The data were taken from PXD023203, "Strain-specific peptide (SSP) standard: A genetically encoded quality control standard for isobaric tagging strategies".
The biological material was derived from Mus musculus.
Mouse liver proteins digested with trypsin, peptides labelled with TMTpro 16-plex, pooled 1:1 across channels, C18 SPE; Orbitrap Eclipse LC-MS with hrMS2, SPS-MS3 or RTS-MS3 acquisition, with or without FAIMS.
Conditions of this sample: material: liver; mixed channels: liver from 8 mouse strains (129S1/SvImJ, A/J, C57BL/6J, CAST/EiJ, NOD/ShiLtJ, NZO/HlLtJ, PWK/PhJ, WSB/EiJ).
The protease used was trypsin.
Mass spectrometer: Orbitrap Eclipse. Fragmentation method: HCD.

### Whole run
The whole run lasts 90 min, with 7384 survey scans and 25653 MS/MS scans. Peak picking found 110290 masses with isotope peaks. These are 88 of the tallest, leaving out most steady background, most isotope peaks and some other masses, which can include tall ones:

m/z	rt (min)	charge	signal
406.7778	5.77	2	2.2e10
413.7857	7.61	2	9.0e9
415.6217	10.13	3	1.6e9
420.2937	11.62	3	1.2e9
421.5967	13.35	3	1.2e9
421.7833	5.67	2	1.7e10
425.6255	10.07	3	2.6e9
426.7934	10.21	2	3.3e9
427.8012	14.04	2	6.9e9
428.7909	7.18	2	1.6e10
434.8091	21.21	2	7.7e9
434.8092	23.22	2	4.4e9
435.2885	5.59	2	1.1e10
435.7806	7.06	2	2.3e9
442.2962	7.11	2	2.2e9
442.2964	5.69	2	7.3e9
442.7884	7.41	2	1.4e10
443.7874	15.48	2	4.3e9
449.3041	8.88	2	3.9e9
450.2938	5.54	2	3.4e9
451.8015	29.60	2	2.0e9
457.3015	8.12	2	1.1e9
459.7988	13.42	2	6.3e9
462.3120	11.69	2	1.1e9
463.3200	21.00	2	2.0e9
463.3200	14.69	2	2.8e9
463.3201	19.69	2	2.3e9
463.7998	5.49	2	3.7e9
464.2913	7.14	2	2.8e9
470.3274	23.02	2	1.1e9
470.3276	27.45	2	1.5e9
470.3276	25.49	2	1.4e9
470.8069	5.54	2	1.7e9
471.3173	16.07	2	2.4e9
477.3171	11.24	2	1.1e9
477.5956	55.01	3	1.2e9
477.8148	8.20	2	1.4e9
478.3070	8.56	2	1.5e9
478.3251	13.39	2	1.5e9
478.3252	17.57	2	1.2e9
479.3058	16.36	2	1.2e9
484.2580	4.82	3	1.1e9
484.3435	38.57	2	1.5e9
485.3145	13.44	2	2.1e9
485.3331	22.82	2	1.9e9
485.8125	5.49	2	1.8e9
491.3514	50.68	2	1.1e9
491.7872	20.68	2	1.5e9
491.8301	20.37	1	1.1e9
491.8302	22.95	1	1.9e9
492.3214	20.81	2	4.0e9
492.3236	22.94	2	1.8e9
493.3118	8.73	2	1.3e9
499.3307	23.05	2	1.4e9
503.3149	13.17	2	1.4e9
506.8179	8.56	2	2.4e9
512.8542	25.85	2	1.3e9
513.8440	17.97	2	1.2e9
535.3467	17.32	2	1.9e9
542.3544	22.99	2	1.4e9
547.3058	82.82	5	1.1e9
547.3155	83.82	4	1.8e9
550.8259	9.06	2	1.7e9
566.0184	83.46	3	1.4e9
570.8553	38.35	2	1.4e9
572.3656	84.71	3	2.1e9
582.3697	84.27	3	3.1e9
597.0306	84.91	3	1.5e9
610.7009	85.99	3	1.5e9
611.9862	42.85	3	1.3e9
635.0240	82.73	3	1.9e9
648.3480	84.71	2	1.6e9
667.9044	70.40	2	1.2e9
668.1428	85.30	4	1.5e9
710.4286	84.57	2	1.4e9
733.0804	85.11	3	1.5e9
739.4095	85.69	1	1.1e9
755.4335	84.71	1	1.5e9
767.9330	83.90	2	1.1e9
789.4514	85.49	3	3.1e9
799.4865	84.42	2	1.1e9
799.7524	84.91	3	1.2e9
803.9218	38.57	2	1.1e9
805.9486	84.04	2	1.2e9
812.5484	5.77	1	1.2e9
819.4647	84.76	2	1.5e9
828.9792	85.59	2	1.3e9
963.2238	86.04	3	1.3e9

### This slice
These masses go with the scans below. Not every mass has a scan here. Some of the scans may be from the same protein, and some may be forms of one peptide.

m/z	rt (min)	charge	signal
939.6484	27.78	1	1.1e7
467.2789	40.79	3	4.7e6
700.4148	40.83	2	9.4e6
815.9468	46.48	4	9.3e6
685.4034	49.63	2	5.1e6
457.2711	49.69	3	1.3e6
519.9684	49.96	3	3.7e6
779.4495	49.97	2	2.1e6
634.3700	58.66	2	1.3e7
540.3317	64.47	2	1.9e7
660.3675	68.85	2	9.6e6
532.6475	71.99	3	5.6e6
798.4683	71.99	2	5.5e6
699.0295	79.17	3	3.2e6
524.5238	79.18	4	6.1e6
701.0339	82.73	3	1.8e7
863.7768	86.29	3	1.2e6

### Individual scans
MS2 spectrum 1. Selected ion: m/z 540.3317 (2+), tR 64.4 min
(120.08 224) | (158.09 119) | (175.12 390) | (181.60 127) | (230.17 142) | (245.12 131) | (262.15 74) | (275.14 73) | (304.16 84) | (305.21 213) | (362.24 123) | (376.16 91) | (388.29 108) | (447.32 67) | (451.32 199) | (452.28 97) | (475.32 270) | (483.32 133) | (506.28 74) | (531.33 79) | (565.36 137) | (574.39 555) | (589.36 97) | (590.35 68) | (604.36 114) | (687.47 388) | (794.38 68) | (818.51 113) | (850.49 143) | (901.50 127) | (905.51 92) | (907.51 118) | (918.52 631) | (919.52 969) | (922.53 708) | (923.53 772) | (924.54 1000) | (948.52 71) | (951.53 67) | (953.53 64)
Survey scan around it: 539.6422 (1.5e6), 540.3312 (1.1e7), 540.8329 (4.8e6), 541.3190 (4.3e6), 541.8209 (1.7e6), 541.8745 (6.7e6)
Marked peaks: 175.12 [y1 +R]; 262.15 [y2 +S]; 506.28 [y4 +LM]; 362.24 [b1 +(tmtpro)-G]; 475.32 [b2 +L]; 574.39 [b3 +V]; 687.47 [b4 +L]; 818.51 [b5 +M]; 158.09 [y1-NH3]; 245.12 [y2-NH3]; 376.16 [y3-NH3]; 447.32 [a2]; 531.33 [p-H2O++]; 305.21 [whole tag]
First choice: (tmtpro)-GLVLMSR
Chance of being right: 0.99
Protein: Calnexin (Canx, P35564)

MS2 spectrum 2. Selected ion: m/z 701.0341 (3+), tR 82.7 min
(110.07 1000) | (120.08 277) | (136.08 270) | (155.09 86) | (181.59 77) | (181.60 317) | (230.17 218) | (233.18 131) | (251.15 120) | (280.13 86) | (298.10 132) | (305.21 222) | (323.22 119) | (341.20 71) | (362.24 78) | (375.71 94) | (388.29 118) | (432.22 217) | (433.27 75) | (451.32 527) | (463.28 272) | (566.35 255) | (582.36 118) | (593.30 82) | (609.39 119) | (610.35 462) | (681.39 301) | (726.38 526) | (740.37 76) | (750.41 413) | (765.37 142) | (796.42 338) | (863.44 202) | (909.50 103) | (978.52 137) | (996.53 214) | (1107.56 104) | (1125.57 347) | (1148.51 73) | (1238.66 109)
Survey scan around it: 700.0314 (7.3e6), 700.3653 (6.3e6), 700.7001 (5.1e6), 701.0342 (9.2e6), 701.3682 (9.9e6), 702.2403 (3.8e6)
Marked peaks: 451.32 [y1 +K(tmtpro)]; 566.35 [y2 +D]; 726.38 [y3 +C(cam)]; 863.44 [y4 +H]; 432.22 [y4++]; 362.24 [b1 +(tmtpro)-G]; 463.28 [b2 +T]; 610.35 [b3 +F]; 681.39 [b4 +A]; 796.42 [b5 +S(fo)]; 909.50 [b6 +L]; 996.53 [b7 +S]; 1125.57 [b8 +E]; 1238.66 [b9 +L]; 978.52 [b7-H2O]; 1107.56 [b8-H2O]; 582.36 [a3]; 251.15 [LH internal]; 298.10 [HC(cam) internal]; 110.07 [imm(H)]; 120.08 [imm(F)]; 305.21 [whole tag]
First choice: (tmtpro)-GTFAS(fo)LSELHC(cam)DK(tmtpro)
Chance of being right: 0.85
Protein: Hemoglobin subunit beta-1 (Hbb-b1, P02088) (or a close relative)

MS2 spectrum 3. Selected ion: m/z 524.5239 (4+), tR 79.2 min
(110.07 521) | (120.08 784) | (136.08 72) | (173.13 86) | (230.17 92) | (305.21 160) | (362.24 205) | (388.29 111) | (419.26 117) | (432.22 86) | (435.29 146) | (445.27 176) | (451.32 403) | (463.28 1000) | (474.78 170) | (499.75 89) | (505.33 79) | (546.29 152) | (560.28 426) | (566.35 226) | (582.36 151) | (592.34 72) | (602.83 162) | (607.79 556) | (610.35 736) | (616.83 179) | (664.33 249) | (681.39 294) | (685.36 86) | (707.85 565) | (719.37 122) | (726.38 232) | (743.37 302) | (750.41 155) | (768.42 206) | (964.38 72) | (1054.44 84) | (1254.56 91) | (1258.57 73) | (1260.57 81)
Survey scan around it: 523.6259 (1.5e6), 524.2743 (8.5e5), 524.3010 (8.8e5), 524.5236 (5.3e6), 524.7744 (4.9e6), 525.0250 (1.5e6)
Relative to scan 2, the neutral mass is about 6.01 Da lighter. Recurring here: scan 2's b1, b2, b3, b4, y1, y2, y3 and y4++.
Marked peaks: 451.32 [y1 +K(tmtpro)]; 566.35 [y2 +D]; 726.38 [y3 +C(cam)]; 432.22 [y4++ +H]; 607.79 [y7++ +SE(na)L]; 664.33 [y8++ +L]; 707.85 [y9++ +S]; 743.37 [y10++ +A]; 362.24 [b1 +(tmtpro)-G]; 463.28 [b2 +T]; 610.35 [b3 +F]; 681.39 [b4 +A]; 768.42 [b5 +S]; 685.36 [b10++]; 445.27 [b2-H2O]; 592.34 [b3-H2O]; 750.41 [b5-H2O]; 435.29 [a2]; 582.36 [a3]; 110.07 [imm(H)]; 120.08 [imm(F)]; 305.21 [whole tag]
First choice: (tmtpro)-GTFASLSELHC(cam)DK(tmtpro), carrying a sodium ion in place of a proton (+21.982 Da) at an undetermined site
Chance of being right: 0.90
Protein: Hemoglobin subunit beta-1 (Hbb-b1, P02088) (or a close relative)

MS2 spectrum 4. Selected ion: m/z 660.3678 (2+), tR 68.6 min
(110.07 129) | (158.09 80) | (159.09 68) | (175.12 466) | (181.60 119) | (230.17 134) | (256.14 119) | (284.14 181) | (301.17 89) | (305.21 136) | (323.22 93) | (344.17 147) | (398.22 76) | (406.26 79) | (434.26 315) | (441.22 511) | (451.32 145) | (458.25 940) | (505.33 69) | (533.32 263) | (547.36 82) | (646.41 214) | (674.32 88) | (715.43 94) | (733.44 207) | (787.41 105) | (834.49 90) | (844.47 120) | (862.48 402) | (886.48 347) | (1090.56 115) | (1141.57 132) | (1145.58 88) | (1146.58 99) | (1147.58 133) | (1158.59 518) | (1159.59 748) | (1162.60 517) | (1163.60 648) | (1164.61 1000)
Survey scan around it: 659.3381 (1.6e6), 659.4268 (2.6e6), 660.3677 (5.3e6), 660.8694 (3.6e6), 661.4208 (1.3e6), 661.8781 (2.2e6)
Marked peaks: 175.12 [y1 +R]; 458.25 [y3 +PW]; 674.32 [y5 +SE]; 787.41 [y6 +L]; 886.48 [y7 +V]; 434.26 [b1 +(tmtpro)-E]; 533.32 [b2 +V]; 646.41 [b3 +L]; 733.44 [b4 +S]; 862.48 [b5 +E]; 158.09 [y1-NH3]; 344.17 [y2-NH3]; 441.22 [y3-NH3]; 715.43 [b4-H2O]; 844.47 [b5-H2O]; 406.26 [a1]; 505.33 [a2]; 834.49 [a5]; 256.14 [PW-CO internal]; 284.14 [PW internal]; 159.09 [imm(W)]; 305.21 [whole tag]
First choice: (tmtpro)-EVLSEPWR
Chance of being right: 0.99
Protein: Carnitine O-palmitoyltransferase 1, liver isoform (Cpt1a, P97742)

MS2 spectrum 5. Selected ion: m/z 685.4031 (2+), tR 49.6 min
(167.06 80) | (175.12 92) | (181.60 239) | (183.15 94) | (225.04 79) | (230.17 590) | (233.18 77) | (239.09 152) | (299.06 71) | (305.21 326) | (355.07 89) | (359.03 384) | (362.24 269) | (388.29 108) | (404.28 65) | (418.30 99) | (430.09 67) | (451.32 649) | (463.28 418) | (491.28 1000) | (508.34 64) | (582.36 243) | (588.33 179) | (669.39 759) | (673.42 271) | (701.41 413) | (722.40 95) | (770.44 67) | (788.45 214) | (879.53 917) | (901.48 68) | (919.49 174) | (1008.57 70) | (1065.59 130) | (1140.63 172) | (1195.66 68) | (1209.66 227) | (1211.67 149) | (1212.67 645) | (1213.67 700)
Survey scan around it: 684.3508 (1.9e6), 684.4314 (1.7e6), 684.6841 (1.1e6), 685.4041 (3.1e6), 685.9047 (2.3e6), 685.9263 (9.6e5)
Marked peaks: 451.32 [y1 +K(tmtpro)]; 582.36 [y2 +M]; 669.39 [y3 +S]; 879.53 [y5 +PI]; 1008.57 [y6 +E]; 362.24 [b1 +(tmtpro)-G]; 491.28 [b2 +E]; 588.33 [b3 +P]; 701.41 [b4 +I]; 788.45 [b5 +S]; 919.49 [b6 +M]; 770.44 [b5-H2O]; 901.48 [b6-H2O]; 463.28 [a2]; 673.42 [a4]; 305.21 [whole tag]
First choice: (tmtpro)-GEPISMK(tmtpro)
Chance of being right: 0.99
Protein: Cytochrome P450 3A25 (Cyp3a25, O09158)

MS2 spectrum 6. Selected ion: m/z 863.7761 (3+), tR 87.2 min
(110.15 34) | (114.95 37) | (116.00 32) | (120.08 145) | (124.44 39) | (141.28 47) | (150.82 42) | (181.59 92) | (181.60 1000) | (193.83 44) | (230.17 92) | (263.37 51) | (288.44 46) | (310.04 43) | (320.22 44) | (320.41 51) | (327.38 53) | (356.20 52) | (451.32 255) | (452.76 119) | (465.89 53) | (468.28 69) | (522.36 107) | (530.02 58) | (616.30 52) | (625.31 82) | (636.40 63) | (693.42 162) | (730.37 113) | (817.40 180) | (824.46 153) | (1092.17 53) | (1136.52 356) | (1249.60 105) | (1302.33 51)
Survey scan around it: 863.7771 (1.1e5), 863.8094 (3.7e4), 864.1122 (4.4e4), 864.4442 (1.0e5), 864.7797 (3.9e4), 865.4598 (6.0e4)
Marked peaks: 451.32 [y1 +K(tmtpro)]; 522.36 [y2 +A]; 636.40 [y3 +N]; 693.42 [y4 +G]; 824.46 [y5 +M]; 468.28 [b1 +(tmtpro)-Y]; 730.37 [b3 +FD]; 817.40 [b4 +S]; 1136.52 [b7 +FGD]; 1249.60 [b8 +L]; 120.08 [imm(F)]
First choice: (tmtpro)-YFDSFGDLSSASAIMGNAK(tmtpro)
Chance of being right: 0.99
Protein: Hemoglobin subunit beta-1 (Hbb-b1, P02088) (or a close relative)

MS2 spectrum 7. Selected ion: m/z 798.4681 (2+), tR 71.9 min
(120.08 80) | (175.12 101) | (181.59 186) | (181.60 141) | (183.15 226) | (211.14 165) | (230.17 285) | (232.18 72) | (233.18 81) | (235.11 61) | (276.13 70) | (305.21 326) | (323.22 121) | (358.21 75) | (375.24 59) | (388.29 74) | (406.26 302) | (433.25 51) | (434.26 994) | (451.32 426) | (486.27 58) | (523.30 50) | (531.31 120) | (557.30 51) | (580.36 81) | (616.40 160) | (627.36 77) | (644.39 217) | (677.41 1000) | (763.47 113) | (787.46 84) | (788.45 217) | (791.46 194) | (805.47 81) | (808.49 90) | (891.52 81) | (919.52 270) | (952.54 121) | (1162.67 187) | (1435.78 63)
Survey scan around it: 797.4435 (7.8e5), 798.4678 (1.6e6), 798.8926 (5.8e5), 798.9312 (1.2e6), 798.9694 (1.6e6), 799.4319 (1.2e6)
Marked peaks: 451.32 [y1 +K(tmtpro)]; 580.36 [y2 +E]; 677.41 [y3 +P]; 805.47 [y4 +Q]; 952.54 [y5 +F]; 1162.67 [y7 +PI]; 434.26 [b1 +(tmtpro)-E]; 531.31 [b2 +P]; 644.39 [b3 +I]; 791.46 [b4 +F]; 919.52 [b5 +Q]; 787.46 [y4-H2O]; 788.45 [y4-NH3]; 406.26 [a1]; 616.40 [a3]; 763.47 [a4]; 891.52 [a5]; 183.15 [PI-CO internal]; 211.14 [PI internal]; 276.13 [FQ internal]; 358.21 [PIF internal]; 486.27 [PIFQ internal]; 120.08 [imm(F)]; 305.21 [whole tag]
First choice: (tmtpro)-EPIFQPEK(tmtpro)
Chance of being right: 0.99
Protein: Cytochrome P450 3A25 (Cyp3a25, O09158)

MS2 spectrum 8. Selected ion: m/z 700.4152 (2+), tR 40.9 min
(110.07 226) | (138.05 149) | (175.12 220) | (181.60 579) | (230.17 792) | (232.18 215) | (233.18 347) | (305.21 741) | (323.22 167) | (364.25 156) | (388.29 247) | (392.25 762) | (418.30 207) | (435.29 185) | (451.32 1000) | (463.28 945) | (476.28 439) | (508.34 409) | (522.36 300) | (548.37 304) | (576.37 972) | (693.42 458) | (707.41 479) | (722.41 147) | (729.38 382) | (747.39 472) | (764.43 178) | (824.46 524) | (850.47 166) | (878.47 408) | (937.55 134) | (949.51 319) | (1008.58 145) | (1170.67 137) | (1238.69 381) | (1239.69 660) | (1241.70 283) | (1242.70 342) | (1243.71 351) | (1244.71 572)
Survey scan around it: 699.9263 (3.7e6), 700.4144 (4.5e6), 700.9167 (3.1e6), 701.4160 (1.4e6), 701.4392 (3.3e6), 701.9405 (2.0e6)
Against scan 6, the neutral mass is about 1189.49 Da lighter. Shared peaks include that scan's y1, y2, y4 and y5.
Marked peaks: 451.32 [y1 +K(tmtpro)]; 522.36 [y2 +A]; 693.42 [y4 +GN]; 824.46 [y5 +M]; 937.55 [y6 +I]; 1008.58 [y7 +A]; 392.25 [b1 +(tmtpro)-S]; 463.28 [b2 +A]; 576.37 [b3 +I]; 707.41 [b4 +M]; 764.43 [b5 +G]; 878.47 [b6 +N]; 949.51 [b7 +A]; 364.25 [a1]; 435.29 [a2]; 548.37 [a3]; 305.21 [whole tag]
First choice: (tmtpro)-SAIMGNAK(tmtpro)
Chance of being right: 0.99
Protein: Hemoglobin subunit beta-1 (Hbb-b1, P02088) (or a close relative)

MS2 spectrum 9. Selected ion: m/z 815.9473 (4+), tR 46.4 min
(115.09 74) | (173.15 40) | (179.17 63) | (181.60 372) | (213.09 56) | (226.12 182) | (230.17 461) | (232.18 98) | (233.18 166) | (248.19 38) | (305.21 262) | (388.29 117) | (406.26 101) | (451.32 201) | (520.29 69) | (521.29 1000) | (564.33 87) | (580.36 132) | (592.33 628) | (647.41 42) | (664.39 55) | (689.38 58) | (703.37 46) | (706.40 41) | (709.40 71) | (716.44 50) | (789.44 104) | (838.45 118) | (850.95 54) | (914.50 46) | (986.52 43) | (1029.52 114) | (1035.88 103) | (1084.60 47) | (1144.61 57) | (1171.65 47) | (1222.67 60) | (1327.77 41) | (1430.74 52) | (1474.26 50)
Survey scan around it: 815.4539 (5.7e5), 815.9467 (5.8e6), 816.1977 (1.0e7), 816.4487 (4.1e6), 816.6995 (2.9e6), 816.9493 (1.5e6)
Marked peaks: 451.32 [y1 +K(tmtpro)]; 580.36 [y2 +E]; 709.40 [y3 +E]; 838.45 [y4 +E]; 1327.77 [y6 +GK(tmtpro)]; 664.39 [y6++]; 850.95 [y9++ +DEE]; 1222.67 [y13++]; 406.26 [b1 +(tmtpro)-T]; 521.29 [b2 +D]; 592.33 [b3 +A]; 689.38 [b4 +P]; 1029.52 [b7 +QPD]; 564.33 [a3]; 213.09 [PD internal]; 226.12 [PQ internal]; 647.41 [DVK(tmtpro) internal]; 305.21 [whole tag]
First choice: (tmtpro)-TDAPQPDVK(tmtpro)DEEGK(tmtpro)EEEK(tmtpro)
Chance of being right: 0.99
Protein: Calnexin (Canx, P35564)

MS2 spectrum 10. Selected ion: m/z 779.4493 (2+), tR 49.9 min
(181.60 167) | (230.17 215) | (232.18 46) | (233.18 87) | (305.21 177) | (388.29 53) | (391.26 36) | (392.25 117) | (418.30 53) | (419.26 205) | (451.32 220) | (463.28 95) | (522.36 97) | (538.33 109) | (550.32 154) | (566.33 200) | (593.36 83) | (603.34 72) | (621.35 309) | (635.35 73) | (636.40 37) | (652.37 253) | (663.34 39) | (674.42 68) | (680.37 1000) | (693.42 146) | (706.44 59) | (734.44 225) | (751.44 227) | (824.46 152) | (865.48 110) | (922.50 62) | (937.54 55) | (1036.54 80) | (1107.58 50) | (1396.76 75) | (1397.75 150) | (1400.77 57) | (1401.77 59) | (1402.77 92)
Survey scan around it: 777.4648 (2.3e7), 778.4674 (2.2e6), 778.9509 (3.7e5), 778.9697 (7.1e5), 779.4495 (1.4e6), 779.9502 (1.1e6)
Compared with scan 8, this peptide measures about 158.07 Da heavier. Recurring here: scan 8's b1, b2, y1, y2, y4, y5 and y6. Moved by the same mass: that scan's b3 to 734.44 (b5 here), b4 to 865.48 (b6 here), b5 to 922.50 (b7 here), b6 to 1036.54 (b8 here), b7 to 1107.58 (b9 here).
Marked peaks: 451.32 [y1 +K(tmtpro)]; 522.36 [y2 +A]; 636.40 [y3 +N]; 693.42 [y4 +G]; 824.46 [y5 +M]; 937.54 [y6 +I]; 392.25 [b1 +(tmtpro)-S]; 463.28 [b2 +A]; 550.32 [b3 +S]; 621.35 [b4 +A]; 734.44 [b5 +I]; 865.48 [b6 +M]; 922.50 [b7 +G]; 1036.54 [b8 +N]; 1107.58 [b9 +A]; 603.34 [b4-H2O]; 593.36 [a4]; 706.44 [a5]; 305.21 [whole tag]
First choice: (tmtpro)-SASAIMGNAK(tmtpro)
Chance of being right: 0.99
Protein: Hemoglobin subunit beta-1 (Hbb-b1, P02088) (or a close relative)

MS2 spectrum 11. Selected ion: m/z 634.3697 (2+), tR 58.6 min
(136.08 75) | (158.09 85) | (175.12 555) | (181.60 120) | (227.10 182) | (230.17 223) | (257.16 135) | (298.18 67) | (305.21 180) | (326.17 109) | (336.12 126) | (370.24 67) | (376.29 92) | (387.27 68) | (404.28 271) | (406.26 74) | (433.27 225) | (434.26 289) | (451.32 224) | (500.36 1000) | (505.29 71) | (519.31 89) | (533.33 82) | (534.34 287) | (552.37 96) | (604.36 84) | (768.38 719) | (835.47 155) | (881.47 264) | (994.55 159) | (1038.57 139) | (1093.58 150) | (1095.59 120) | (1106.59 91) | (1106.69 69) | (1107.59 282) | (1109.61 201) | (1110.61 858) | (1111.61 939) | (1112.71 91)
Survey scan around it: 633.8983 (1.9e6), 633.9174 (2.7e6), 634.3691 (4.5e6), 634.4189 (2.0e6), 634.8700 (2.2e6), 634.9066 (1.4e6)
Marked peaks: 175.12 [y1 +R]; 387.27 [y3 +LV]; 500.36 [y4 +I]; 835.47 [y7 +YGD]; 433.27 [b1 +(tmtpro)-Q]; 768.38 [b4 +YGD]; 881.47 [b5 +I]; 994.55 [b6 +L]; 158.09 [y1-NH3]; 257.16 [y2-NH3]; 370.24 [y3-NH3]; 336.12 [YGD internal]; 136.08 [imm(Y)]; 305.21 [whole tag]
First choice: (tmtpro)-QYGDILVR
Chance of being right: 0.99
Protein: Cytochrome P450 3A25 (Cyp3a25, O09158)

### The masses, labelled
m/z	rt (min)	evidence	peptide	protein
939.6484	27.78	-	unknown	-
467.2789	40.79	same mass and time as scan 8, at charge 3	(tmtpro)-SAIMGNAK(tmtpro)	Hbb-b1 (or a close relative)
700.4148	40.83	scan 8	(tmtpro)-SAIMGNAK(tmtpro)	Hbb-b1 (or a close relative)
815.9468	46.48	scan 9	(tmtpro)-TDAPQPDVK(tmtpro)DEEGK(tmtpro)EEEK(tmtpro)	Canx
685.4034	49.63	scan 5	(tmtpro)-GEPISMK(tmtpro)	Cyp3a25
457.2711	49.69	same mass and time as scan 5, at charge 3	(tmtpro)-GEPISMK(tmtpro)	Cyp3a25
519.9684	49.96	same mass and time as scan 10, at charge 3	(tmtpro)-SASAIMGNAK(tmtpro)	Hbb-b1 (or a close relative)
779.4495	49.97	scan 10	(tmtpro)-SASAIMGNAK(tmtpro)	Hbb-b1 (or a close relative)
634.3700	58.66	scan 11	(tmtpro)-QYGDILVR	Cyp3a25
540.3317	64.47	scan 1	(tmtpro)-GLVLMSR	Canx
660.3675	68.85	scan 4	(tmtpro)-EVLSEPWR	Cpt1a
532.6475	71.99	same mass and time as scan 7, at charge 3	(tmtpro)-EPIFQPEK(tmtpro)	Cyp3a25
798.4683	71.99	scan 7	(tmtpro)-EPIFQPEK(tmtpro)	Cyp3a25
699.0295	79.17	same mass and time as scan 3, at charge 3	(tmtpro)-GTFASLSELHC(cam)DK(tmtpro) plus a sodium ion in place of a proton (+21.982 Da), site not determined	Hbb-b1 (or a close relative)
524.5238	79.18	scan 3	(tmtpro)-GTFASLSELHC(cam)DK(tmtpro) plus a sodium ion in place of a proton (+21.982 Da), site not determined	Hbb-b1 (or a close relative)
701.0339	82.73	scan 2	(tmtpro)-GTFAS(fo)LSELHC(cam)DK(tmtpro)	Hbb-b1 (or a close relative)
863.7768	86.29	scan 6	(tmtpro)-YFDSFGDLSSASAIMGNAK(tmtpro)	Hbb-b1 (or a close relative)

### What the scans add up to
- Scans 1 and 9: 2 peptides of Calnexin (Canx, P35564). These scans cover residues 120-126 and 518-535 of its 591 residues.
- Scans 2, 3, 6, 8 and 10: 4 peptides of Hemoglobin subunit beta-1 (Hbb-b1, P02088). These scans cover residues 42-60 and 84-96 of its 147 residues. 1 of the peptides could also come from a close relative.
- Scans 5, 7 and 11: 3 peptides of Cytochrome P450 3A25 (Cyp3a25, O09158). These scans cover residues 151-158, 167-173 and 480-487 of its 503 residues.